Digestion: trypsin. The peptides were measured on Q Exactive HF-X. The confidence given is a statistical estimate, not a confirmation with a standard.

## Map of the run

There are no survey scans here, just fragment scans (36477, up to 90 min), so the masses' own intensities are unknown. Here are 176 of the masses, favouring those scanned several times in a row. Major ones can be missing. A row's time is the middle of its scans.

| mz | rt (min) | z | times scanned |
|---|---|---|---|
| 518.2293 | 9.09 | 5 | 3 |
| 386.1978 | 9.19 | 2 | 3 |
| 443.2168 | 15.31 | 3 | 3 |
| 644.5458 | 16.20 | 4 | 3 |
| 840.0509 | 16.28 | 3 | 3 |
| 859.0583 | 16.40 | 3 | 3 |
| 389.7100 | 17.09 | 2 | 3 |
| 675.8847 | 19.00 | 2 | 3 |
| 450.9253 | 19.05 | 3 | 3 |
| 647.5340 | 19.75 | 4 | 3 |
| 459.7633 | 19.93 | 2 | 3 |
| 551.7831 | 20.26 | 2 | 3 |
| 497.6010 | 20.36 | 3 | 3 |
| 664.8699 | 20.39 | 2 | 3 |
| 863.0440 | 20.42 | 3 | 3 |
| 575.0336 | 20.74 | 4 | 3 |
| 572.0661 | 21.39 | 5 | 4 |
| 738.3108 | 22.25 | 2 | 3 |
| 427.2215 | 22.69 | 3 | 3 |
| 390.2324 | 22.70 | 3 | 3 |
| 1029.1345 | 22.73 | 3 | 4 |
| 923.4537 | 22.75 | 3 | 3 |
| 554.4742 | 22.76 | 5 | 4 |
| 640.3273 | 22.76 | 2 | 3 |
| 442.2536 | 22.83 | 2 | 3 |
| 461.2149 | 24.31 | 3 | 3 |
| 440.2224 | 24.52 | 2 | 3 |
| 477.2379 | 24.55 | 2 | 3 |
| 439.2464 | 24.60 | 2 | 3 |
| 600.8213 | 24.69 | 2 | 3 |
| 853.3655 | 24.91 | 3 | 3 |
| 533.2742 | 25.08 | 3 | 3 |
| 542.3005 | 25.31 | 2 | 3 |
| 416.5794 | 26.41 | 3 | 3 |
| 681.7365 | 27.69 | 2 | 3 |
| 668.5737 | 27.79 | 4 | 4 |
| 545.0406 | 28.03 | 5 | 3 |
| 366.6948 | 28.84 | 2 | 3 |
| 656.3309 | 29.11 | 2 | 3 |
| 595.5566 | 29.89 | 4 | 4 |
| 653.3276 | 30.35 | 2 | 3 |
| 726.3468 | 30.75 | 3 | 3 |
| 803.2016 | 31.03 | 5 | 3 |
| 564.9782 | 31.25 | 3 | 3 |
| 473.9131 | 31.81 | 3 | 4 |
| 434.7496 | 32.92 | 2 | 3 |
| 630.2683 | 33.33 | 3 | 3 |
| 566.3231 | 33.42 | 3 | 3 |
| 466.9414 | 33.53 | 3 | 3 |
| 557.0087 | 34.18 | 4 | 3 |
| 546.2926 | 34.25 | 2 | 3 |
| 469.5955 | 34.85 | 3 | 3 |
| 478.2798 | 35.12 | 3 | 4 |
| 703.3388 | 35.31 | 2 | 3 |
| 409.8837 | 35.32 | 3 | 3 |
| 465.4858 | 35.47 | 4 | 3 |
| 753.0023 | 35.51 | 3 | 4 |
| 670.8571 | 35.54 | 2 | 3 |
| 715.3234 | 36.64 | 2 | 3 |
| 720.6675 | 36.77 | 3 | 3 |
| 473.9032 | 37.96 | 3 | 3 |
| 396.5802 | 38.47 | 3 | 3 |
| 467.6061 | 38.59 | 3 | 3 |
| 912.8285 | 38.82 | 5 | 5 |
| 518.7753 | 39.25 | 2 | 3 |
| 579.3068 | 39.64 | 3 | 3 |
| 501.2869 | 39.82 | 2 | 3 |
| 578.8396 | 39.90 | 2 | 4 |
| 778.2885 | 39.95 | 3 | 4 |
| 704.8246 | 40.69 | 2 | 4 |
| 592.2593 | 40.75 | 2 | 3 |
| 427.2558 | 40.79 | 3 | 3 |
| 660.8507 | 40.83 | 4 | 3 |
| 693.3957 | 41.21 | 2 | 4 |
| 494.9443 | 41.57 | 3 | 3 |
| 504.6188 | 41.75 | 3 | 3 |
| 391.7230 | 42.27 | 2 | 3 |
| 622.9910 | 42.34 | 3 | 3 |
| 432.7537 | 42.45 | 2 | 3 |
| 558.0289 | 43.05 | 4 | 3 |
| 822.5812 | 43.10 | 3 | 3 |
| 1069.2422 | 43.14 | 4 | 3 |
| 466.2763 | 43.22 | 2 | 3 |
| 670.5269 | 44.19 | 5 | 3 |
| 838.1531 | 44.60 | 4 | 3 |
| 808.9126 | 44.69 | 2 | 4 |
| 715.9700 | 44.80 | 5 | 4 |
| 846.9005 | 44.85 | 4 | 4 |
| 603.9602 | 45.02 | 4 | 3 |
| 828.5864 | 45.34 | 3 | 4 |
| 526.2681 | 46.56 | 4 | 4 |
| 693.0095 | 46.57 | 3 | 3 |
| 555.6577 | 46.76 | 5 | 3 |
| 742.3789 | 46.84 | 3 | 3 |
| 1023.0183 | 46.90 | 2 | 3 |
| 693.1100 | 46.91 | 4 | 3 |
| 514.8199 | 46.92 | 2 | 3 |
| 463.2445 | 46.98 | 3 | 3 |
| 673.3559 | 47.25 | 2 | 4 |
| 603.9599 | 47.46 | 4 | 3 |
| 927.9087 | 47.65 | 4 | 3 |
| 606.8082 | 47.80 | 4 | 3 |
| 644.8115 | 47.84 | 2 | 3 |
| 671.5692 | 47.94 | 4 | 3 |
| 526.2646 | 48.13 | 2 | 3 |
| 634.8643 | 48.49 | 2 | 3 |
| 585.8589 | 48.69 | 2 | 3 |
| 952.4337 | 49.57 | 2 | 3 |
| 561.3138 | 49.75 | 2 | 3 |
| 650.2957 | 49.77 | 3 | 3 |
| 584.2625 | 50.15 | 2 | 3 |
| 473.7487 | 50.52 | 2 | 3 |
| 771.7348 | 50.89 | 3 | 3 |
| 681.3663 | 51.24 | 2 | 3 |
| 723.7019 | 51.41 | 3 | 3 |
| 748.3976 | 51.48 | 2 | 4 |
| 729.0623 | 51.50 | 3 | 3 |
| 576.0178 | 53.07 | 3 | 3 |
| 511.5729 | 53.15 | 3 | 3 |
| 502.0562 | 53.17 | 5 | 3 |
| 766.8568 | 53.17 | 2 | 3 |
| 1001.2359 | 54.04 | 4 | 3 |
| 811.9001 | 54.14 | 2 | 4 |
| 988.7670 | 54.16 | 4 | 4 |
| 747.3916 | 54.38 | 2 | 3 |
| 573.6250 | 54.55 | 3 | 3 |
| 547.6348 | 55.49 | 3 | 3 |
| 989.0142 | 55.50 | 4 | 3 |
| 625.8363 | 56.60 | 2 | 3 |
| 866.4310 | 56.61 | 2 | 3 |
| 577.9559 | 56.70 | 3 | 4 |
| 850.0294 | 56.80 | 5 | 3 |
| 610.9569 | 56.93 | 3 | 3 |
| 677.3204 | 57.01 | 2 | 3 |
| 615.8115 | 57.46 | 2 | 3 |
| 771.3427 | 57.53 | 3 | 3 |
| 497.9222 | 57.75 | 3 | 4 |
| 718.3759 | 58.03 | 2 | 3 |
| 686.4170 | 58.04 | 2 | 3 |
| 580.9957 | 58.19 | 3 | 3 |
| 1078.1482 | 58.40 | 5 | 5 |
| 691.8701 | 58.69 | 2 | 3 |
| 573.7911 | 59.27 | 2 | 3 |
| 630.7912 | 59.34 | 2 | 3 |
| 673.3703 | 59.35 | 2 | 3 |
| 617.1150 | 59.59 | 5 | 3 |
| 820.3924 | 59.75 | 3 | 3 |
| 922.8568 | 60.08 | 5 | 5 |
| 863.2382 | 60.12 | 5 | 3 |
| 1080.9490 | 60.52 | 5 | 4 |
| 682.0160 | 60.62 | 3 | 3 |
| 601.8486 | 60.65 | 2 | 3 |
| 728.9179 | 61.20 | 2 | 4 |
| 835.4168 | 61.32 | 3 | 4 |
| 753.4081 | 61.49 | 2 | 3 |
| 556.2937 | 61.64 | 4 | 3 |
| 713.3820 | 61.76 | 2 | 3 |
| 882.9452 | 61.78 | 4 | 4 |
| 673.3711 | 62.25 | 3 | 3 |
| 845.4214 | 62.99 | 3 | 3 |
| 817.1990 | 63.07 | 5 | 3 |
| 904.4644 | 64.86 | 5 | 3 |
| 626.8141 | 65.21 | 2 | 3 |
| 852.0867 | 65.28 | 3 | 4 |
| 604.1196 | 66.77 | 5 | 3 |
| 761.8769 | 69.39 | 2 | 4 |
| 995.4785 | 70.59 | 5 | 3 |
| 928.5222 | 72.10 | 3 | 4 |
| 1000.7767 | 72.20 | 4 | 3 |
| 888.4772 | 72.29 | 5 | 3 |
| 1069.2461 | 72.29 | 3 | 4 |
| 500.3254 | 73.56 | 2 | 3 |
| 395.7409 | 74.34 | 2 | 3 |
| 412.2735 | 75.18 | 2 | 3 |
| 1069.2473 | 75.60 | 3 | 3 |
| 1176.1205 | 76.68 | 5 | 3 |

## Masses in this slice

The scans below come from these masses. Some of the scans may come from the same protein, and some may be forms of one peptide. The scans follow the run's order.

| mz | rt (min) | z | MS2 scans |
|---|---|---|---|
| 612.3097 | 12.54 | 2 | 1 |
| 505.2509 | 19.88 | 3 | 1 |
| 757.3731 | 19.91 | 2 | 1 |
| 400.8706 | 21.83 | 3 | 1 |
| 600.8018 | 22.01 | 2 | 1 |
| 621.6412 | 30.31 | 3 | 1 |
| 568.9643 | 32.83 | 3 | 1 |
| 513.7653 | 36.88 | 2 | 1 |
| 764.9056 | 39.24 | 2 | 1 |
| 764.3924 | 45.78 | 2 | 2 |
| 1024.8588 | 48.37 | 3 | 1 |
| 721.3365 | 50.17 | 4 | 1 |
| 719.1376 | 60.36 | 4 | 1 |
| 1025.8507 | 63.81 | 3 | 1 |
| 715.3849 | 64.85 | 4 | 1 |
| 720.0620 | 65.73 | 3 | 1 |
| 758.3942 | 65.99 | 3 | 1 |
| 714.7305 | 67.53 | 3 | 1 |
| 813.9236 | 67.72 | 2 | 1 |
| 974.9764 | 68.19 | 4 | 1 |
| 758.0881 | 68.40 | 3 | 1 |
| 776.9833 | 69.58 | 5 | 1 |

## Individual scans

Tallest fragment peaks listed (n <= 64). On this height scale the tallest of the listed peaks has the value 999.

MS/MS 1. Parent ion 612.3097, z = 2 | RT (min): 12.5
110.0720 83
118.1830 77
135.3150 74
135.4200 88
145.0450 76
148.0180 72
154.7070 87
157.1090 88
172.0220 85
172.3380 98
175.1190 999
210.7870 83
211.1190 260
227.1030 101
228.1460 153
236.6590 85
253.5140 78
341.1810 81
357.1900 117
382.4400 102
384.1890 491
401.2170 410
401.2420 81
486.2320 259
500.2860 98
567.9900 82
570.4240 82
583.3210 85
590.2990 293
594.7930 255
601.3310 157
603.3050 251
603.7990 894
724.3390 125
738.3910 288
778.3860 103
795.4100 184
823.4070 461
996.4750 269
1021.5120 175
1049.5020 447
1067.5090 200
Fragment matches: 175.12 -> y(1); 401.22 -> y(3); 500.29 -> y(4); 601.33 -> y(5); 738.39 -> y(6); 996.48 -> y(8); 228.15 -> b(2); 357.19 -> b(3); 486.23 -> b(4); 724.34 -> b(6); 823.41 -> b(7); 1049.50 -> b(9); 157.11 -> y(1)-H2O; 384.19 -> y(3)-NH3; 583.32 -> y(5)-H2O; 211.12 -> b(2)-NH3; 795.41 -> a(7); 1021.51 -> a(9); 603.31 -> prec-H2O²⁺; 603.80 -> prec-NH3²⁺; 227.10 -> internal PE; 110.07 -> imm. H
Top candidate: AREEHTVPER (confident, 99%)

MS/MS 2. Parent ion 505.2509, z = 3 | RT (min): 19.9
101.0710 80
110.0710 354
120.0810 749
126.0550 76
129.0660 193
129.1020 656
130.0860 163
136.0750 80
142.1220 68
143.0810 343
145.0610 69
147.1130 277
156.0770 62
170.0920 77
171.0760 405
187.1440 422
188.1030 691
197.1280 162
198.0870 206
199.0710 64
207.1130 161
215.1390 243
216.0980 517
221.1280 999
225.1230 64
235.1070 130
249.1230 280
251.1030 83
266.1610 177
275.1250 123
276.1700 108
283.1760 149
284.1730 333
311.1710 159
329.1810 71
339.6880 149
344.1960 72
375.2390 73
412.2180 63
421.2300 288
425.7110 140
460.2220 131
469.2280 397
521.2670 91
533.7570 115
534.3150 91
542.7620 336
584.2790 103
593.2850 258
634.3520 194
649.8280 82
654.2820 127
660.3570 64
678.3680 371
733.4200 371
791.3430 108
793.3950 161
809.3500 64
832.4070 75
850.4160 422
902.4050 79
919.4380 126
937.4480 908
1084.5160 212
Fragment matches: 147.11 -> y(1); 284.17 -> y(2); 421.23 -> y(3); 534.32 -> y(4); 678.37 -> y(6); 339.69 -> y(6)²⁺; 793.40 -> y(7); 850.42 -> y(8); 425.71 -> y(8)²⁺; 937.45 -> y(9); 469.23 -> y(9)²⁺; 1084.52 -> y(10); 542.76 -> y(10)²⁺; 593.29 -> y(11)²⁺; 649.83 -> y(12)²⁺; 216.10 -> b(2); 329.18 -> b(3); 129.10 -> y(1)-H2O; 130.09 -> y(1)-NH3; 266.16 -> y(2)-H2O; 660.36 -> y(6)-H2O; 832.41 -> y(8)-H2O; 919.44 -> y(9)-H2O; 460.22 -> y(9)-H2O²⁺; 533.76 -> y(10)-H2O²⁺; 584.28 -> y(11)-H2O²⁺; 198.09 -> b(2)-H2O; 199.07 -> b(2)-NH3; 412.22 -> b(4)-H2O; 188.10 -> a(2); 145.06 -> internal SG; 187.14 -> internal TL-CO; 197.13 -> internal TL-H2O; 207.11 -> internal FS-CO; 215.14 -> internal TL; 221.13 -> internal TF-CO; 235.11 -> internal FS; 249.12 -> internal TF; 275.13 -> internal HH; 110.07 -> imm. H; 120.08 -> imm. F
Top candidate: NTLTFSGDGSLHHK (confident, 99%)

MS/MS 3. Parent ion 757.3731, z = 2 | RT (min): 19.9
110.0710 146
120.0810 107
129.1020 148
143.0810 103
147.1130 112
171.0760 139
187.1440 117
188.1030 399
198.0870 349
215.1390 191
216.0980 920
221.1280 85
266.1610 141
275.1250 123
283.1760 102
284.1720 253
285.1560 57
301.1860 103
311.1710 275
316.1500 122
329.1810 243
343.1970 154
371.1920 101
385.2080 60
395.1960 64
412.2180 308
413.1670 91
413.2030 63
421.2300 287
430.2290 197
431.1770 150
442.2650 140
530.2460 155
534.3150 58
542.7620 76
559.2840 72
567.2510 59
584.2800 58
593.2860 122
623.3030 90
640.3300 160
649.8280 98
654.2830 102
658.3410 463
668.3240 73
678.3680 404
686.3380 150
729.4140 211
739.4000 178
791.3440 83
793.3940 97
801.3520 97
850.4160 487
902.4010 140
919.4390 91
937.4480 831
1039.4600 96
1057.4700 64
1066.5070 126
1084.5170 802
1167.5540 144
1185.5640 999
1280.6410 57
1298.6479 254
The same neutral mass as scan 2, in a different charge state and at about the same time. The peaks in common include that scan's y(6), y(7), y(8), y(9), y(10), y(10)²⁺, y(11)²⁺ and y(12)²⁺.
Fragment matches: 147.11 -> y(1); 284.17 -> y(2); 421.23 -> y(3); 534.32 -> y(4); 678.37 -> y(6); 793.39 -> y(7); 850.42 -> y(8); 937.45 -> y(9); 1084.52 -> y(10); 542.76 -> y(10)²⁺; 1185.56 -> y(11); 593.29 -> y(11)²⁺; 1298.65 -> y(12); 649.83 -> y(12)²⁺; 216.10 -> b(2); 329.18 -> b(3); 430.23 -> b(4); 129.10 -> y(1)-H2O; 266.16 -> y(2)-H2O; 919.44 -> y(9)-H2O; 1066.51 -> y(10)-H2O; 1167.55 -> y(11)-H2O; 584.28 -> y(11)-H2O²⁺; 1280.64 -> y(12)-H2O; 198.09 -> b(2)-H2O; 311.17 -> b(3)-H2O; 412.22 -> b(4)-H2O; 413.20 -> b(4)-NH3; 559.28 -> b(5)-H2O; 188.10 -> a(2); 301.19 -> a(3); 187.14 -> internal TL-CO; 215.14 -> internal TL; 275.13 -> internal HH; 110.07 -> imm. H; 120.08 -> imm. F
Top candidate: NTLTFSGDGSLHHK (confident, 98%)

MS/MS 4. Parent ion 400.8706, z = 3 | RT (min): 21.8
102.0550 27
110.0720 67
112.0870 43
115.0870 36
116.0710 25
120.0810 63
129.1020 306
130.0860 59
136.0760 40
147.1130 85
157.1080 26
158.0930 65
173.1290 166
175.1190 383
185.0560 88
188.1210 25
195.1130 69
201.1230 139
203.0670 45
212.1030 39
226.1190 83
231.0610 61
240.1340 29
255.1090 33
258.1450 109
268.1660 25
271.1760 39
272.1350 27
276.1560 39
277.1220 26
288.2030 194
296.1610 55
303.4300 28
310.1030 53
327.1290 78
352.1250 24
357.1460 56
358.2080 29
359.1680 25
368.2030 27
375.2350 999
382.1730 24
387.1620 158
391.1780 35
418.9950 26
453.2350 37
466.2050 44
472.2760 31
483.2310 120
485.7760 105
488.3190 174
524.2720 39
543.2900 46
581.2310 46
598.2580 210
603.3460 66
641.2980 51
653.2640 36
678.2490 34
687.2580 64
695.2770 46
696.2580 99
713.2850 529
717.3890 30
Fragment matches: 175.12 -> y(1); 288.20 -> y(2); 375.24 -> y(3); 188.12 -> y(3)²⁺; 488.32 -> y(4); 603.35 -> y(5); 717.39 -> y(6); 485.78 -> y(8)²⁺; 543.29 -> y(9)²⁺; 231.06 -> b(2); 387.16 -> b(3); 598.26 -> b(5); 713.29 -> b(6); 357.15 -> b(6)²⁺; 157.11 -> y(1)-H2O; 158.09 -> y(1)-NH3; 271.18 -> y(2)-NH3; 358.21 -> y(3)-NH3; 466.21 -> b(4)-H2O; 581.23 -> b(5)-NH3; 695.28 -> b(6)-H2O; 696.26 -> b(6)-NH3; 203.07 -> a(2); 359.17 -> a(3); 173.13 -> internal LS-CO; 201.12 -> internal LS; 212.10 -> internal PN; 272.14 -> internal DR; 327.13 -> internal PND; 368.20 -> internal RPN; 483.23 -> internal DRPN; 112.09 -> imm. R-NH3
Top candidate: DDRPNDLSLR (confident, 99%)

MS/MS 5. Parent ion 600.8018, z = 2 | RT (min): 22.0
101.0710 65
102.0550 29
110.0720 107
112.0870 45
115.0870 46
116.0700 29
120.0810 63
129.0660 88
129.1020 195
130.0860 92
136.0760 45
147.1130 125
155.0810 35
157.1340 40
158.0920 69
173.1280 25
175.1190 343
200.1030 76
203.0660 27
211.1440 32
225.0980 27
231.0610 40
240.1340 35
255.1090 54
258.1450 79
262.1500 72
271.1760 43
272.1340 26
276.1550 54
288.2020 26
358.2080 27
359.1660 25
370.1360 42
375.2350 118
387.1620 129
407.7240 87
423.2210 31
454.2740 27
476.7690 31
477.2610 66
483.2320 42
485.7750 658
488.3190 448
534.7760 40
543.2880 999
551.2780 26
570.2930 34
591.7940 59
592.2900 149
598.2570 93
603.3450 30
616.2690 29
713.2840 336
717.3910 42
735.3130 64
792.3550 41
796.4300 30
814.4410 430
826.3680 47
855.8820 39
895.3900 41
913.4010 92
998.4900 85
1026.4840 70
The same neutral mass as scan 4, at another charge and at about the same time. Recurring here: scan 4's y(1), y(2), y(3), y(4), y(5), y(6), y(8)²⁺ and y(9)²⁺.
Fragment matches: 175.12 -> y(1); 288.20 -> y(2); 375.24 -> y(3); 488.32 -> y(4); 603.35 -> y(5); 717.39 -> y(6); 814.44 -> y(7); 407.72 -> y(7)²⁺; 485.78 -> y(8)²⁺; 543.29 -> y(9)²⁺; 231.06 -> b(2); 387.16 -> b(3); 598.26 -> b(5); 713.28 -> b(6); 826.37 -> b(7); 913.40 -> b(8); 1026.48 -> b(9); 158.09 -> y(1)-NH3; 271.18 -> y(2)-NH3; 358.21 -> y(3)-NH3; 796.43 -> y(7)-H2O; 476.77 -> y(8)-H2O²⁺; 477.26 -> y(8)-NH3²⁺; 534.78 -> y(9)-NH3²⁺; 370.14 -> b(3)-NH3; 895.39 -> b(8)-H2O; 203.07 -> a(2); 359.17 -> a(3); 998.49 -> a(9); 591.79 -> prec-H2O²⁺; 592.29 -> prec-NH3²⁺; 272.13 -> internal DR; 483.23 -> internal DRPN; 112.09 -> imm. R-NH3
Top candidate: DDRPNDLSLR (confident, 99%)

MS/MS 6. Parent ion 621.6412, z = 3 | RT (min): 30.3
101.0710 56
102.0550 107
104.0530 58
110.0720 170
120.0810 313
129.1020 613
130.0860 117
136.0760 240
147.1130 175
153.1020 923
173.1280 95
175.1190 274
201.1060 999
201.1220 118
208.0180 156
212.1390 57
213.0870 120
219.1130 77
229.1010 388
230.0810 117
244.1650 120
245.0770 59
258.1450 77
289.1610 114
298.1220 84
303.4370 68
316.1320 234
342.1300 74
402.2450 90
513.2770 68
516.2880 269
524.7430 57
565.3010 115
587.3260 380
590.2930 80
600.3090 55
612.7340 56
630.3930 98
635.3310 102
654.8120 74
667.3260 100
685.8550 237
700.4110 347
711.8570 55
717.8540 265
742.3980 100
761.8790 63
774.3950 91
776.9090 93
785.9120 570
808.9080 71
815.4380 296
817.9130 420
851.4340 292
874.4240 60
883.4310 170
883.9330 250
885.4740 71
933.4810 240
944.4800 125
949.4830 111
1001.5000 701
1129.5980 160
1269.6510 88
Fragment matches: 175.12 -> y(1); 289.16 -> y(2); 402.25 -> y(3); 516.29 -> y(4); 587.33 -> y(5); 700.41 -> y(6); 815.44 -> y(7); 944.48 -> y(8); 1001.50 -> y(9); 1129.60 -> y(10); 565.30 -> y(10)²⁺; 667.33 -> y(12)²⁺; 717.85 -> y(13)²⁺; 774.40 -> y(14)²⁺; 817.91 -> y(15)²⁺; 883.43 -> y(16)²⁺; 229.10 -> b(2); 316.13 -> b(3); 524.74 -> b(10)²⁺; 1269.65 -> y(12)-CH4SO; 635.33 -> y(12)-CH4SO²⁺; 685.86 -> y(13)-CH4SO²⁺; 742.40 -> y(14)-CH4SO²⁺; 785.91 -> y(15)-CH4SO²⁺; 808.91 -> y(15)-H2O²⁺; 851.43 -> y(16)-CH4SO²⁺; 874.42 -> y(16)-H2O²⁺; 298.12 -> b(3)-H2O; 201.11 -> a(2); 600.31 -> prec-CH4SO³⁺; 173.13 -> internal SL-CO; 201.12 -> internal SL; 245.08 -> internal ED; 102.06 -> imm. E; 104.05 -> imm. M; 883.93 -> y(16)²⁺ iso1
Top candidate: PMSLTGM(+15.99)KGEDLANINR (confident, 99%)

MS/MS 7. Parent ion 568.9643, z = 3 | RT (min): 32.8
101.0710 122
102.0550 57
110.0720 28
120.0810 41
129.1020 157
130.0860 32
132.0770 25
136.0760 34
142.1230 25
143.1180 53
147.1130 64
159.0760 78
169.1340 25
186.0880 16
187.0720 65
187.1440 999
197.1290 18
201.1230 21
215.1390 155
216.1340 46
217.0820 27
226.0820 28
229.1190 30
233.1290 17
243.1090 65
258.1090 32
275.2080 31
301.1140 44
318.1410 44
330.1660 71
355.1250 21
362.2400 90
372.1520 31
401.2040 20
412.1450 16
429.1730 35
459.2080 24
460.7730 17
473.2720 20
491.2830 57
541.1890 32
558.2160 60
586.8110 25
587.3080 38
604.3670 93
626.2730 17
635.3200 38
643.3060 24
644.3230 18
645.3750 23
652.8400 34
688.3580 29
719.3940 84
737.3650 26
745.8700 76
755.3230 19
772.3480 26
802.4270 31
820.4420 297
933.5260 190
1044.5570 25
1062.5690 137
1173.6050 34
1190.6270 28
Fragment matches: 147.11 -> y(1); 275.21 -> y(2); 362.24 -> y(3); 491.28 -> y(4); 604.37 -> y(5); 719.39 -> y(6); 820.44 -> y(7); 933.53 -> y(8); 1062.57 -> y(9); 1190.63 -> y(10); 652.84 -> y(11)²⁺; 688.36 -> y(12)²⁺; 745.87 -> y(13)²⁺; 215.14 -> b(2); 330.17 -> b(3); 401.20 -> b(4); 643.31 -> b(6); 772.35 -> b(7); 129.10 -> y(1)-H2O; 130.09 -> y(1)-NH3; 473.27 -> y(4)-H2O; 1044.56 -> y(9)-H2O; 1173.61 -> y(10)-NH3; 586.81 -> y(10)-H2O²⁺; 587.31 -> y(10)-NH3²⁺; 644.32 -> y(11)-NH3²⁺; 737.37 -> y(13)-NH3²⁺; 197.13 -> b(2)-H2O; 626.27 -> b(6)-NH3; 755.32 -> b(7)-NH3; 187.14 -> a(2); 159.08 -> internal DA-CO; 186.09 -> internal AN; 187.07 -> internal DA; 201.12 -> internal LD-CO; 216.13 -> internal SK; 217.08 -> internal TD; 229.12 -> internal LD; 243.11 -> internal NQ; 258.11 -> internal QE; 301.11 -> internal DAN; 372.15 -> internal NQE; 429.17 -> internal DANQ; 459.21 -> internal EITD; 101.07 -> imm. Q; 102.06 -> imm. E
Top candidate: TLDANQEITDLESKK (probable, 90%)

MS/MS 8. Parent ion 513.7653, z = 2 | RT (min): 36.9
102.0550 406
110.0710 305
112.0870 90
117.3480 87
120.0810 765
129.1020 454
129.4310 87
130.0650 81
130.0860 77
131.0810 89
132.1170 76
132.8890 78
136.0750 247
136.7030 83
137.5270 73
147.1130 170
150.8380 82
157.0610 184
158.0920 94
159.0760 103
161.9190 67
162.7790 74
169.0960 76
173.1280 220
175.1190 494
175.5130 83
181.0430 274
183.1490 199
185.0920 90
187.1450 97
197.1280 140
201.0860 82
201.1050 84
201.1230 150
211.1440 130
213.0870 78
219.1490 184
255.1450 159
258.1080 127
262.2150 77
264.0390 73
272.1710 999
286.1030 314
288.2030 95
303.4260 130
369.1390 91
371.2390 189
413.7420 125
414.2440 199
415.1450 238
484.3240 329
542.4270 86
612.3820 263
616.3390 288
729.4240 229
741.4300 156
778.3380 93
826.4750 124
Fragment matches: 175.12 -> y(1); 272.17 -> y(2); 371.24 -> y(3); 484.32 -> y(4); 612.38 -> y(5); 741.43 -> y(6); 157.06 -> b(2); 286.10 -> b(3); 415.15 -> b(4); 158.09 -> y(1)-NH3; 255.15 -> y(2)-NH3; 258.11 -> a(3); 102.06 -> imm. E; 112.09 -> imm. R-NH3
Top candidate: (+27.99)-GAEEQLVPR (probable, 90%)

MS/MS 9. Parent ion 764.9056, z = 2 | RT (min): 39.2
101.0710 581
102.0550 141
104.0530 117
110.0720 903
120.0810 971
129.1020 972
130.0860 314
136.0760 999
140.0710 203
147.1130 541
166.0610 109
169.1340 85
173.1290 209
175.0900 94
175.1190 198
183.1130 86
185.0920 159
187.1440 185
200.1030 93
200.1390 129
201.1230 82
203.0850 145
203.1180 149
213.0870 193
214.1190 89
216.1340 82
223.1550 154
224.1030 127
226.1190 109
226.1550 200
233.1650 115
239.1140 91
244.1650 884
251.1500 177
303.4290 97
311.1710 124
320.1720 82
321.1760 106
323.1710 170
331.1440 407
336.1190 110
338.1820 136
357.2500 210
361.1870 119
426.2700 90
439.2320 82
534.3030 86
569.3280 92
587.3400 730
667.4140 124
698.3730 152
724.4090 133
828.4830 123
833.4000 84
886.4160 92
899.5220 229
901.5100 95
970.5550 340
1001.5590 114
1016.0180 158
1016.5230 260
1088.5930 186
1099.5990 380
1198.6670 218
Fragment matches: 147.11 -> y(1); 587.34 -> y(5); 828.48 -> y(7); 899.52 -> y(8); 970.56 -> y(9); 1099.60 -> y(10); 1198.67 -> y(11); 203.09 -> b(2); 331.14 -> b(3); 129.10 -> y(1)-H2O; 130.09 -> y(1)-NH3; 569.33 -> y(5)-H2O; 698.37 -> y(6)-NH3; 175.09 -> a(2); 101.07 -> imm. Q; 102.06 -> imm. E; 104.05 -> imm. M
Top candidate: MAQVEAALQPETLK (confident, 99%)

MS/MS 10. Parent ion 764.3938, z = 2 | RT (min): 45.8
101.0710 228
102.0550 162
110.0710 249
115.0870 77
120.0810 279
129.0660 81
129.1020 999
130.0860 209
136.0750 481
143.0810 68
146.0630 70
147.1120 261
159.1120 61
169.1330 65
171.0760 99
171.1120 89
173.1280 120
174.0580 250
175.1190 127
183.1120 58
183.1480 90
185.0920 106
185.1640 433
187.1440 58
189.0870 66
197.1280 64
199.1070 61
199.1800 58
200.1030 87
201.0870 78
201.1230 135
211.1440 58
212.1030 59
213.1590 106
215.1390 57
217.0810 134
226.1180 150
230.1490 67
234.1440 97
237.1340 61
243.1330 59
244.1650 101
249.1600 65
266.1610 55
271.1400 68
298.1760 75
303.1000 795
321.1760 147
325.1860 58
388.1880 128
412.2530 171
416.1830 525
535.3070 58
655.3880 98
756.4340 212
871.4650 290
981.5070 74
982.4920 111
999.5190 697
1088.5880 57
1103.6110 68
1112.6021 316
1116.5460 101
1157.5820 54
Fragment matches: 147.11 -> y(1); 412.25 -> y(4); 655.39 -> y(6); 756.43 -> y(7); 871.47 -> y(8); 999.52 -> y(9); 1112.60 -> y(10); 174.06 -> b(1); 303.10 -> b(2); 416.18 -> b(3); 129.10 -> y(1)-H2O; 130.09 -> y(1)-NH3; 201.12 -> y(2)-NH3; 298.18 -> y(3)-NH3; 981.51 -> y(9)-H2O; 982.49 -> y(9)-NH3; 146.06 -> a(1); 388.19 -> a(3); 171.08 -> internal TS-H2O; 189.09 -> internal TS; 215.14 -> internal EL-CO; 217.08 -> internal DT; 243.13 -> internal EL; 101.07 -> imm. Q; 102.06 -> imm. E
Top candidate: (+42.01)-MELIQDTSRPPAK (confident, 99%)

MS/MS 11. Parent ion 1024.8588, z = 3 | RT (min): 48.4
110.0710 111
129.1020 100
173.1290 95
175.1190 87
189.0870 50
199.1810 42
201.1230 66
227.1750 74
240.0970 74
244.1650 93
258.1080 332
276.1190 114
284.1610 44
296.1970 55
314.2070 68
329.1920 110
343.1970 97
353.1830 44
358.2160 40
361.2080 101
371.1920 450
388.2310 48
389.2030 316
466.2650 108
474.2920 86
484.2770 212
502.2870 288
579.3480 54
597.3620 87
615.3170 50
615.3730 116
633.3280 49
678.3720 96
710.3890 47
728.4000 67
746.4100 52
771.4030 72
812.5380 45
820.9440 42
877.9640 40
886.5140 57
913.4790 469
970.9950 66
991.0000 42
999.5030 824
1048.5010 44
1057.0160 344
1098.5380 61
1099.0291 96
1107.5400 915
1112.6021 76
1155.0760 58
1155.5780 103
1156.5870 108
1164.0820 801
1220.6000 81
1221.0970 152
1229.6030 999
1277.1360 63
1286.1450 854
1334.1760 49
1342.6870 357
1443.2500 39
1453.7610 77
Fragment matches: 175.12 -> y(1); 388.23 -> y(3); 886.51 -> y(7); 1112.60 -> y(9); 678.37 -> y(11)²⁺; 771.40 -> y(13)²⁺; 820.94 -> y(14)²⁺; 877.96 -> y(15)²⁺; 913.48 -> y(16)²⁺; 971.00 -> y(17)²⁺; 999.50 -> y(18)²⁺; 1057.02 -> y(19)²⁺; 1107.54 -> y(20)²⁺; 1164.08 -> y(21)²⁺; 1229.60 -> y(22)²⁺; 1286.15 -> y(23)²⁺; 1342.69 -> y(24)²⁺; 189.09 -> b(2); 276.12 -> b(3); 389.20 -> b(4); 502.29 -> b(5); 615.37 -> b(6); 746.41 -> b(7); 1048.50 -> y(19)-NH3²⁺; 1098.54 -> y(20)-H2O²⁺; 1099.03 -> y(20)-NH3²⁺; 1155.08 -> y(21)-H2O²⁺; 1155.58 -> y(21)-NH3²⁺; 1220.60 -> y(22)-H2O²⁺; 1221.10 -> y(22)-NH3²⁺; 1277.14 -> y(23)-H2O²⁺; 258.11 -> b(3)-H2O; 371.19 -> b(4)-H2O; 484.28 -> b(5)-H2O; 597.36 -> b(6)-H2O; 728.40 -> b(7)-H2O; 1334.18 -> b(25)-H2O²⁺; 361.21 -> a(4); 474.29 -> a(5); 173.13 -> internal SI-CO; 199.18 -> internal II-CO; 201.12 -> internal SI; 227.18 -> internal II; 296.20 -> internal SII-H2O; 314.21 -> internal SII; 358.22 -> internal IIM
Top candidate: STSIIIMLTDGDANVGESRPEKIQENVR (confident, 99%)

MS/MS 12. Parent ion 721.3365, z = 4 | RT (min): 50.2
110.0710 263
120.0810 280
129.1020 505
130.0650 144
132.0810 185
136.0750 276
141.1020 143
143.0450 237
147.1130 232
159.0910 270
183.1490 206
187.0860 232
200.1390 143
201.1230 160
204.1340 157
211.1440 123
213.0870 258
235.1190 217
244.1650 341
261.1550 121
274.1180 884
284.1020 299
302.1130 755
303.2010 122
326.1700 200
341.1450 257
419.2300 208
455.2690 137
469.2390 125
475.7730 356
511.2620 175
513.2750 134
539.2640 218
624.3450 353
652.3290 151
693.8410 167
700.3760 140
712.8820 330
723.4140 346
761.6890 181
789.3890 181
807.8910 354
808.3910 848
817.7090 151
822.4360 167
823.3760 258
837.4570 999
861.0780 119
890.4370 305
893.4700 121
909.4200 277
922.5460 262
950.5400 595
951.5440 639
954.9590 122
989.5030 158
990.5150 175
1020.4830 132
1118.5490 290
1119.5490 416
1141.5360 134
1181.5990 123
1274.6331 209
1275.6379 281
Fragment matches: 147.11 -> y(1); 204.13 -> y(2); 303.20 -> y(3); 700.38 -> y(6); 954.96 -> y(16)²⁺; 1020.48 -> y(17)²⁺; 1141.54 -> y(19)²⁺; 823.38 -> y(20)³⁺; 861.08 -> y(21)³⁺; 302.11 -> b(2); 129.10 -> y(1)-H2O; 284.10 -> b(2)-H2O; 274.12 -> a(2); 110.07 -> imm. H; 136.08 -> imm. Y; 159.09 -> imm. W
Top candidate: DWIWNQMHIDEERNDSLPHYVGK (probable, 90%)
Probably co-isolated: RPQELVNLLSDPDQGVEVTGHFETAK, charge 4, m/z 720.62; its peaks: 511.26 -> b(4); 624.35 -> b(5); 723.41 -> b(6); 789.39 -> y(7); 837.46 -> b(7); 890.44 -> y(8); 950.54 -> b(8); 989.50 -> y(9); 1118.55 -> y(10); 1274.63 -> y(12)

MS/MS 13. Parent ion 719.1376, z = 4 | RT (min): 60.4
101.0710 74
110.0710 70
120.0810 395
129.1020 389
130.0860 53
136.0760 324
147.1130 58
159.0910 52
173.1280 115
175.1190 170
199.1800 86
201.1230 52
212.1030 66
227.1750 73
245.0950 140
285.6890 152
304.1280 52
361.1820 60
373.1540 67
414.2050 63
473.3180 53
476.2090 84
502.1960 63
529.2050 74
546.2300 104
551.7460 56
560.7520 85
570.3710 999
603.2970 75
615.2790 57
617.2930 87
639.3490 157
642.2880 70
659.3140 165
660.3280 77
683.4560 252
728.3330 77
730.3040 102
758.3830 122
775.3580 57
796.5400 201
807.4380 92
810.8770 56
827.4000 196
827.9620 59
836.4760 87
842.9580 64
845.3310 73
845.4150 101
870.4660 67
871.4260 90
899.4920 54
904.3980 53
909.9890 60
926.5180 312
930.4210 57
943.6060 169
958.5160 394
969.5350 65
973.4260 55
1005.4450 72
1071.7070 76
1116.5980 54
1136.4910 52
Fragment matches: 175.12 -> y(1); 473.32 -> y(4); 570.37 -> y(5); 285.69 -> y(5)²⁺; 683.46 -> y(6); 796.54 -> y(7); 943.61 -> y(8); 1071.71 -> y(9); 836.48 -> y(14)²⁺; 909.99 -> y(15)²⁺; 639.35 -> y(16)³⁺; 212.10 -> b(2); 546.23 -> b(5); 659.31 -> b(6); 758.38 -> b(7); 845.42 -> b(8); 827.96 -> y(14)-NH3²⁺; 529.21 -> b(5)-NH3; 642.29 -> b(6)-NH3; 827.40 -> b(8)-H2O; 958.52 -> prec³⁺; 173.13 -> internal SI-CO; 199.18 -> internal II-CO; 201.12 -> internal SI; 227.18 -> internal II; 245.10 -> internal PM(+15.99); 373.15 -> internal PM(+15.99)Q; 502.20 -> internal PM(+15.99)QE; 615.28 -> internal PM(+15.99)QEL; 730.30 -> internal PM(+15.99)QELD; 101.07 -> imm. Q; 120.08 -> imm. F; 136.08 -> imm. Y
Top candidate: NPNGYLVSIPM(+15.99)QELDDKFIIPGLKR (confident, 99%)

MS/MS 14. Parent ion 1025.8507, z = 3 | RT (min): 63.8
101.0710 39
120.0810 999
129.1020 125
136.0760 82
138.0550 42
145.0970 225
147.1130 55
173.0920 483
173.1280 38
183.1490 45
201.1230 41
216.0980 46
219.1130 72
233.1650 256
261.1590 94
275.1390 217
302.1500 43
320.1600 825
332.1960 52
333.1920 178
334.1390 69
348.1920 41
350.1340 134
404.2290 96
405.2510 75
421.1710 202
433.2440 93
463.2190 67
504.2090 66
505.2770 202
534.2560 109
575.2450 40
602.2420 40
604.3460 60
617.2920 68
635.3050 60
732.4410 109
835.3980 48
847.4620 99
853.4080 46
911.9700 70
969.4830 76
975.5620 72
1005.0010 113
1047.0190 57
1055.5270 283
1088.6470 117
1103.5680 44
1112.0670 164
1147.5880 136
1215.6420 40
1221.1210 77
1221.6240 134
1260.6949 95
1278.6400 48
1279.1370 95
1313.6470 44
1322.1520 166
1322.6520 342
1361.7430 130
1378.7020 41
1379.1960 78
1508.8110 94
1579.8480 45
Fragment matches: 147.11 -> y(1); 333.19 -> y(2); 404.23 -> y(3); 505.28 -> y(4); 604.35 -> y(5); 732.44 -> y(6); 847.46 -> y(7); 975.56 -> y(8); 1088.65 -> y(9); 1260.69 -> y(11); 1361.74 -> y(12); 1508.81 -> y(13); 1579.85 -> y(14); 911.97 -> y(16)²⁺; 969.48 -> y(17)²⁺; 1005.00 -> y(18)²⁺; 1055.53 -> y(19)²⁺; 1112.07 -> y(20)²⁺; 1147.59 -> y(21)²⁺; 1221.12 -> y(22)²⁺; 1278.64 -> y(23)²⁺; 1322.15 -> y(24)²⁺; 1378.70 -> y(25)²⁺; 173.09 -> b(2); 320.16 -> b(3); 433.24 -> b(4); 635.31 -> b(6); 853.41 -> b(8); 129.10 -> y(1)-H2O; 1047.02 -> y(19)-NH3²⁺; 1313.65 -> y(24)-NH3²⁺; 302.15 -> b(3)-H2O; 617.29 -> b(6)-H2O; 835.40 -> b(8)-H2O; 145.10 -> a(2); 405.25 -> a(4); 173.13 -> internal IS-CO; 201.12 -> internal IS; 219.11 -> internal AF; 233.17 -> internal FI-CO; 261.16 -> internal FI; 332.20 -> internal AFI; 334.14 -> internal DFA; 348.19 -> internal FIS; 350.13 -> internal SDF; 421.17 -> internal SDFA; 463.22 -> internal FISD; 120.08 -> imm. F; 1221.62 -> y(22)²⁺ iso1; 1279.14 -> y(23)²⁺ iso1; 1322.65 -> y(24)²⁺ iso1; 1379.20 -> y(25)²⁺ iso1
Top candidate: TAFISDFAITADENAFTGDIKDKVTAWK (confident, 99%)

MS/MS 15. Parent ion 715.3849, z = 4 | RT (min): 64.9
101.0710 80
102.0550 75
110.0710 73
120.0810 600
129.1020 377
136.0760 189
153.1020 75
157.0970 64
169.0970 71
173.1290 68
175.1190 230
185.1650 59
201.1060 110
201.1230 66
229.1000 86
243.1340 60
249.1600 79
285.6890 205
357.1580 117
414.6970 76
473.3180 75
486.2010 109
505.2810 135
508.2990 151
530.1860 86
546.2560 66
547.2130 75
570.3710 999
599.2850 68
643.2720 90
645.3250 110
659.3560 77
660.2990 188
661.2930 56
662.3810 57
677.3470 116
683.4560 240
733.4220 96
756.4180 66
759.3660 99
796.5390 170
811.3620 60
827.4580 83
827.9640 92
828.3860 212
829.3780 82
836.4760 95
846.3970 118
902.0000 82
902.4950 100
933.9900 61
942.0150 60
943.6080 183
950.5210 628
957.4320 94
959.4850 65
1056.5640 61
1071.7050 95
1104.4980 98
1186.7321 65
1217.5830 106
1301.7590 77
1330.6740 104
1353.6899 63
Compared with scan 13, the neutral mass is about 15.01 Da lighter. Recurring here: scan 13's y(4), y(5), y(5)²⁺, y(6), y(7), y(8), y(9) and y(14)²⁺.
Fragment matches: 175.12 -> y(1); 473.32 -> y(4); 570.37 -> y(5); 285.69 -> y(5)²⁺; 683.46 -> y(6); 796.54 -> y(7); 943.61 -> y(8); 1071.71 -> y(9); 1186.73 -> y(10); 1301.76 -> y(11); 836.48 -> y(14)²⁺; 902.00 -> y(15)²⁺; 950.52 -> y(16)²⁺; 547.21 -> b(5); 660.30 -> b(6); 759.37 -> b(7); 846.40 -> b(8); 959.49 -> b(9); 827.96 -> y(14)-NH3²⁺; 942.02 -> y(16)-NH3²⁺; 530.19 -> b(5)-NH3; 643.27 -> b(6)-NH3; 828.39 -> b(8)-H2O; 829.38 -> b(8)-NH3; 173.13 -> internal SI-CO; 201.11 -> internal PM-CO; 201.12 -> internal SI; 229.10 -> internal PM; 243.13 -> internal EL; 357.16 -> internal PMQ; 486.20 -> internal PMQE; 546.26 -> internal PN(+0.98)GYL; 599.29 -> internal PMQEL; 645.33 -> internal PN(+0.98)GYLV; 101.07 -> imm. Q; 102.06 -> imm. E; 120.08 -> imm. F; 136.08 -> imm. Y; 902.50 -> y(15)²⁺ iso1
Top candidate: NPN(+0.98)GYLVSIPMQELDDKFIIPGLKR (probable, 90%); N(+0.98)PNGYLVSIPMQELDDKFIIPGLKR (unlikely, 5%)

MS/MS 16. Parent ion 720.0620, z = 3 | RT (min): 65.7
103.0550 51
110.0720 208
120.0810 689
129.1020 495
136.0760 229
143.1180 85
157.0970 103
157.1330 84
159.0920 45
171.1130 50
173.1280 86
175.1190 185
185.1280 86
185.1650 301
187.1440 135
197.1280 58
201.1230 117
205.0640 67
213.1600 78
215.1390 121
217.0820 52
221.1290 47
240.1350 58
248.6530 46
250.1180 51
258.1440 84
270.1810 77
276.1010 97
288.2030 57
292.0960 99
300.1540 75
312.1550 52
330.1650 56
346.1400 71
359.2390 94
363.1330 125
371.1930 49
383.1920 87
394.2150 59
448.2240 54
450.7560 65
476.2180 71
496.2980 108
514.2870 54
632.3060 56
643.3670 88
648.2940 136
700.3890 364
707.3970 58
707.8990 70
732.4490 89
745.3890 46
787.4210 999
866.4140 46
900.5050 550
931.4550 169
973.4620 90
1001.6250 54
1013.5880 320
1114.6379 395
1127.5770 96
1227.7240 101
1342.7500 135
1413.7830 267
Fragment matches: 175.12 -> y(1); 288.20 -> y(2); 359.24 -> y(3); 496.30 -> y(4); 248.65 -> y(4)²⁺; 643.37 -> y(5); 700.39 -> y(6); 787.42 -> y(7); 394.22 -> y(7)²⁺; 900.51 -> y(8); 450.76 -> y(8)²⁺; 1013.59 -> y(9); 1114.64 -> y(10); 1227.72 -> y(11); 1342.75 -> y(12); 1413.78 -> y(13); 707.40 -> y(13)²⁺; 157.10 -> b(2); 270.18 -> b(3); 632.31 -> b(7); 745.39 -> b(8); 931.46 -> b(10); 1127.58 -> b(12)-H2O; 129.10 -> a(2); 143.12 -> internal GL-CO; 157.13 -> internal AI-CO; 171.11 -> internal GL; 173.13 -> internal LS-CO; 185.13 -> internal AI; 187.14 -> internal IT-CO; 197.13 -> internal IT-H2O; 201.12 -> internal LS; 205.06 -> internal GM(+15.99); 215.14 -> internal IT; 240.14 -> internal GLS-H2O; 258.14 -> internal GLS; 276.10 -> internal GM(+15.99)A; 292.10 -> internal SGM(+15.99); 300.15 -> internal IAD; 312.16 -> internal DIT-H2O; 330.17 -> internal DIT; 363.13 -> internal SGM(+15.99)A; 371.19 -> internal AIAD; 110.07 -> imm. H; 120.08 -> imm. F; 707.90 -> y(13)²⁺ iso1
Top candidate: VGLSGM(+15.99)AIADITLLSGFHALR (confident, 99%)

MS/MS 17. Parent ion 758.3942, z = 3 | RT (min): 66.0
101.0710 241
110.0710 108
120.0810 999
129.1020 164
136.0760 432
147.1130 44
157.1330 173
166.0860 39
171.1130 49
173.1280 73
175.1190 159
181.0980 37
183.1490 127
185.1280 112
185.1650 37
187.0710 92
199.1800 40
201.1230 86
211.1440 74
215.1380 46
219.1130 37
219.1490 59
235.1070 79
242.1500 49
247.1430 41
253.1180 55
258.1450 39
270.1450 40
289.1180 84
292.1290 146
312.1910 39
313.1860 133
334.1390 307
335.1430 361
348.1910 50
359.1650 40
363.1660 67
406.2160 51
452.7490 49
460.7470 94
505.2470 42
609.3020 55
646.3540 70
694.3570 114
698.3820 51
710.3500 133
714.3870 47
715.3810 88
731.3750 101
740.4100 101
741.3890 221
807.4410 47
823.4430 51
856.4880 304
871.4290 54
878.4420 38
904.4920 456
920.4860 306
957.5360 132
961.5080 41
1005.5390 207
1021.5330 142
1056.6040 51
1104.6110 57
Fragment matches: 175.12 -> y(1); 609.30 -> y(5); 710.35 -> y(6); 920.49 -> y(8); 460.75 -> y(8)²⁺; 1021.53 -> y(9); 185.13 -> b(2); 313.19 -> b(3); 715.38 -> b(7); 878.44 -> b(8); 505.25 -> y(4)-NH3; 646.35 -> y(6)-CH4SO; 856.49 -> y(8)-CH4SO; 957.54 -> y(9)-CH4SO; 1056.60 -> y(10)-CH4SO; 157.13 -> a(2); 312.19 -> internal TPL; 348.19 -> internal LAY; 363.17 -> internal AYQ; 101.07 -> imm. Q; 120.08 -> imm. F; 136.08 -> imm. Y
Top candidate: ALQMSLAYQFVTPLTSM(+15.99)TVR (probable, 95%)

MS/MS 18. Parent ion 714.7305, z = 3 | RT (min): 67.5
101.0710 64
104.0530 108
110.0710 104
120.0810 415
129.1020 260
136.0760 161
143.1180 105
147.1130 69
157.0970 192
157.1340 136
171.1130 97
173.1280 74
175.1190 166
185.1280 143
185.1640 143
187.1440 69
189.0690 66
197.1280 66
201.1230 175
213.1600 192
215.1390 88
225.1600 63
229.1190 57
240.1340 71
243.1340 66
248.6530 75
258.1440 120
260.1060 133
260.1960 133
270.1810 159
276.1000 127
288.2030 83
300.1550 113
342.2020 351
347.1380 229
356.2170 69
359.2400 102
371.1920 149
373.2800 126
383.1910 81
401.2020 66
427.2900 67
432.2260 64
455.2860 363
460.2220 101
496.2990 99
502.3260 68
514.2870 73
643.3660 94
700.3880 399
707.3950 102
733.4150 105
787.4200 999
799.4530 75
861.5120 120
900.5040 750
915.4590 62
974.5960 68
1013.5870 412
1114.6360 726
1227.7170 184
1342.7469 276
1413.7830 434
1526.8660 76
Against scan 16, the neutral mass is about 15.99 Da lighter. The peaks in common include that scan's y(7), y(8), y(9), y(10), y(11), y(12), y(13) and y(13)²⁺. Shifted by that mass: scan 16's b(10) to 915.46.
Fragment matches: 175.12 -> y(1); 288.20 -> y(2); 359.24 -> y(3); 496.30 -> y(4); 248.65 -> y(4)²⁺; 643.37 -> y(5); 700.39 -> y(6); 787.42 -> y(7); 900.50 -> y(8); 1013.59 -> y(9); 1114.64 -> y(10); 1227.72 -> y(11); 1342.75 -> y(12); 1413.78 -> y(13); 707.40 -> y(13)²⁺; 1526.87 -> y(14); 799.45 -> y(15)²⁺; 157.10 -> b(2); 270.18 -> b(3); 915.46 -> b(10); 129.10 -> a(2); 143.12 -> internal GL-CO; 157.13 -> internal AI-CO; 171.11 -> internal GL; 173.13 -> internal LS-CO; 185.13 -> internal AI; 187.14 -> internal IT-CO; 189.07 -> internal GM; 197.13 -> internal IT-H2O; 201.12 -> internal LS; 215.14 -> internal IT; 229.12 -> internal DI; 240.13 -> internal GLS-H2O; 258.14 -> internal GLS; 260.11 -> internal GMA; 276.10 -> internal SGM; 300.16 -> internal IAD; 347.14 -> internal SGMA; 371.19 -> internal AIAD; 401.20 -> internal ADIT; 104.05 -> imm. M; 110.07 -> imm. H; 120.08 -> imm. F
Top candidate: VGLSGMAIADITLLSGFHALR (confident, 99%)

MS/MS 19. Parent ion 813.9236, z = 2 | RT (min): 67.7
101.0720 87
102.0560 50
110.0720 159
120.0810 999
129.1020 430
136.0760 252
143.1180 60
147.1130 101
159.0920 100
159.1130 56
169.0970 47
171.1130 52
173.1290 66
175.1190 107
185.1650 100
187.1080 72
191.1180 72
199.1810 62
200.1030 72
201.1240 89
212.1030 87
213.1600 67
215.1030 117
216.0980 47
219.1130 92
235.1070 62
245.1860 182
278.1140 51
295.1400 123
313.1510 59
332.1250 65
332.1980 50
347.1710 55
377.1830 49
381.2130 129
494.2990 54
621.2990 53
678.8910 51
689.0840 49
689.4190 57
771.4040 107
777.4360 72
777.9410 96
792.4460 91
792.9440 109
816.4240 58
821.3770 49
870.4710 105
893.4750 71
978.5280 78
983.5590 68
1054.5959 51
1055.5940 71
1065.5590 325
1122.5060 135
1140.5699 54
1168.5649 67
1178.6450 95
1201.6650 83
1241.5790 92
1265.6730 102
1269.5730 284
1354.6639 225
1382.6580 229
Fragment matches: 245.19 -> y(2); 978.53 -> y(8); 1065.56 -> y(9); 1178.65 -> y(10); 1265.67 -> y(11); 215.10 -> b(2); 1122.51 -> b(10); 1269.57 -> b(11); 1382.66 -> b(12); 187.11 -> a(2); 1241.58 -> a(11); 1354.66 -> a(12); 120.08 -> imm. F
Top candidate: VDFSLSSDRDFILL (confident, 99%)

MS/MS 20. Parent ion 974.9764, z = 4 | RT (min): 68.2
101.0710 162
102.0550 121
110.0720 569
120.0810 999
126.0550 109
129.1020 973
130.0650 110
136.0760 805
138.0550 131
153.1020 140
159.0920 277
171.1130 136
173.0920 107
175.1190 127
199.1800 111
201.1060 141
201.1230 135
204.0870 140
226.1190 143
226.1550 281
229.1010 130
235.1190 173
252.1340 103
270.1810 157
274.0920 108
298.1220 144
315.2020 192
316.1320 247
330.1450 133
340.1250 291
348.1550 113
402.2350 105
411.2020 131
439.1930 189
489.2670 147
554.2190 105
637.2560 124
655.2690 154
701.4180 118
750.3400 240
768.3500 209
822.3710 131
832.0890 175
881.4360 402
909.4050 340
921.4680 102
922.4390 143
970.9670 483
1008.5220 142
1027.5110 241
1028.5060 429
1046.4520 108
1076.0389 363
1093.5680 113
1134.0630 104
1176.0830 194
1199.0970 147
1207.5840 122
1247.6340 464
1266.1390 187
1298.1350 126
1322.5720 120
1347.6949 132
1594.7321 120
Fragment matches: 175.12 -> y(1); 822.37 -> y(7); 909.41 -> y(8); 1322.57 -> y(11); 970.97 -> y(17)²⁺; 1134.06 -> y(20)²⁺; 1207.58 -> y(21)²⁺; 340.13 -> b(3); 439.19 -> b(4); 554.22 -> b(5); 655.27 -> b(6); 768.35 -> b(7); 881.44 -> b(8); 1028.51 -> b(9); 922.44 -> b(16)²⁺; 1027.51 -> b(18)²⁺; 637.26 -> b(6)-H2O; 750.34 -> b(7)-H2O; 173.09 -> internal TA; 201.12 -> internal LS; 235.12 -> internal PH; 102.06 -> imm. E; 110.07 -> imm. H; 120.08 -> imm. F; 159.09 -> imm. W
Top candidate: DSHVDTILFPTAWM(+15.99)NVLPHLSAIEFHSAWAMGMR (confident, 99%)

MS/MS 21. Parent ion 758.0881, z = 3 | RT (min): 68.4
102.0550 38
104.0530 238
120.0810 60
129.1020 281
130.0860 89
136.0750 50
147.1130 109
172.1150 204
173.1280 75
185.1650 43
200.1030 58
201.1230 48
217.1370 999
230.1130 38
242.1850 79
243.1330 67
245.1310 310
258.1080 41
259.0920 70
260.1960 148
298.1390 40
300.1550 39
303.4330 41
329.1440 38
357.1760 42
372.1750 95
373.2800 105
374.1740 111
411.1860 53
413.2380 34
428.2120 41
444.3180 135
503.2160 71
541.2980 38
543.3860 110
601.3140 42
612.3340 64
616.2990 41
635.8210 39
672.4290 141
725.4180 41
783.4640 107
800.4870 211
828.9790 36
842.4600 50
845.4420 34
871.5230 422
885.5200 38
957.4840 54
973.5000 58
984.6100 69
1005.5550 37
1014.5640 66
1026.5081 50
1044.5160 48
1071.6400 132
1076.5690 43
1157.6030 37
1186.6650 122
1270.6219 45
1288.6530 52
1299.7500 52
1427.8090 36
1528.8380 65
Fragment matches: 147.11 -> y(1); 260.20 -> y(2); 373.28 -> y(3); 444.32 -> y(4); 543.39 -> y(5); 672.43 -> y(6); 800.49 -> y(7); 871.52 -> y(8); 984.61 -> y(9); 1071.64 -> y(10); 1186.67 -> y(11); 1299.75 -> y(12); 1427.81 -> y(13); 828.98 -> y(15)²⁺; 885.52 -> y(16)²⁺; 1014.56 -> y(18)²⁺; 245.13 -> b(2); 374.17 -> b(3); 503.22 -> b(4); 616.30 -> b(5); 845.44 -> b(7); 973.50 -> b(8); 601.31 -> b(10)²⁺; 1288.65 -> b(11); 129.10 -> y(1)-H2O; 130.09 -> y(1)-NH3; 242.19 -> y(2)-H2O; 783.46 -> y(7)-NH3; 1005.56 -> y(18)-H2O²⁺; 1270.62 -> b(11)-H2O; 635.82 -> b(11)-H2O²⁺; 217.14 -> a(2); 173.13 -> internal SL-CO; 200.10 -> internal AQ; 201.12 -> internal SL; 230.11 -> internal TQ; 243.13 -> internal LE; 258.11 -> internal QE; 259.09 -> internal EE; 300.16 -> internal EVA; 329.14 -> internal AQE; 357.18 -> internal QLD; 372.18 -> internal LEE; 413.24 -> internal EVAL; 428.21 -> internal AQEV; 102.06 -> imm. E; 104.05 -> imm. M
Top candidate: MLEELKTQLDSLAQEVALLK (confident, 99%)

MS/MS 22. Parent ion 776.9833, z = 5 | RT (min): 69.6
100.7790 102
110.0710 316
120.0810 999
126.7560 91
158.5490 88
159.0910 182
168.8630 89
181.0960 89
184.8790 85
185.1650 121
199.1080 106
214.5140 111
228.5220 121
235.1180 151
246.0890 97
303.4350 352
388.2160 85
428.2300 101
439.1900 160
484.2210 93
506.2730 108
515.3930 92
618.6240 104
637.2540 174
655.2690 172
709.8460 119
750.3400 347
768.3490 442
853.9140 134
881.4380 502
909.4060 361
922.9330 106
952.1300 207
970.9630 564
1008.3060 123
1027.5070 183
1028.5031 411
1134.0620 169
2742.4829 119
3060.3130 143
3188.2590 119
Against scan 20, this peptide measures about 16.00 Da lighter. Shared peaks include that scan's b(4), b(6), b(7), b(8), b(9), y(8) and y(20)²⁺.
Fragment matches: 909.41 -> y(8); 853.91 -> y(15)²⁺; 1027.51 -> y(18)²⁺; 1134.06 -> y(20)²⁺; 439.19 -> b(4); 655.27 -> b(6); 768.35 -> b(7); 881.44 -> b(8); 1028.50 -> b(9); 637.25 -> b(6)-H2O; 750.34 -> b(7)-H2O; 181.10 -> internal PT-H2O; 199.11 -> internal PT; 235.12 -> internal PH; 246.09 -> internal MN; 506.27 -> internal PHLSA; 110.07 -> imm. H; 120.08 -> imm. F; 159.09 -> imm. W
Top candidate: DSHVDTILFPTAWMNVLPHLSAIEFHSAWAMGMR (probable, 90%)

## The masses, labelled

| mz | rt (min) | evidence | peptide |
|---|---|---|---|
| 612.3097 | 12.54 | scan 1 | AREEHTVPER |
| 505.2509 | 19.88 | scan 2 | NTLTFSGDGSLHHK |
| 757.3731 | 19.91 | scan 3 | NTLTFSGDGSLHHK |
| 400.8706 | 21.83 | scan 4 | DDRPNDLSLR |
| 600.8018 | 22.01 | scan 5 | DDRPNDLSLR |
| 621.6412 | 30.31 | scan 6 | PMSLTGM(+15.99)KGEDLANINR |
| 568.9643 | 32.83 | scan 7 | TLDANQEITDLESKK |
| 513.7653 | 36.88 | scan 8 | (+27.99)-GAEEQLVPR |
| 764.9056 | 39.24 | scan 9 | MAQVEAALQPETLK |
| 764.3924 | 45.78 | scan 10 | (+42.01)-MELIQDTSRPPAK |
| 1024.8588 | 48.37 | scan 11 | STSIIIMLTDGDANVGESRPEKIQENVR |
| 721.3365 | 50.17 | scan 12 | DWIWNQMHIDEERNDSLPHYVGK |
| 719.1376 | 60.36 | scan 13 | NPNGYLVSIPM(+15.99)QELDDKFIIPGLKR |
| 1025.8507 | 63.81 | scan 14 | TAFISDFAITADENAFTGDIKDKVTAWK |
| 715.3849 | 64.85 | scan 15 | NPN(+0.98)GYLVSIPMQELDDKFIIPGLKR (site uncertain) |
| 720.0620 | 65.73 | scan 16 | VGLSGM(+15.99)AIADITLLSGFHALR |
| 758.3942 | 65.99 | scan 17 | ALQMSLAYQFVTPLTSM(+15.99)TVR |
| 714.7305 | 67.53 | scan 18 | VGLSGMAIADITLLSGFHALR |
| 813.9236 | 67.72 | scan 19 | VDFSLSSDRDFILL |
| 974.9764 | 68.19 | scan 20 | DSHVDTILFPTAWM(+15.99)NVLPHLSAIEFHSAWAMGMR |
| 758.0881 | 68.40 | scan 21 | MLEELKTQLDSLAQEVALLK |
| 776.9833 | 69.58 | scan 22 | DSHVDTILFPTAWMNVLPHLSAIEFHSAWAMGMR |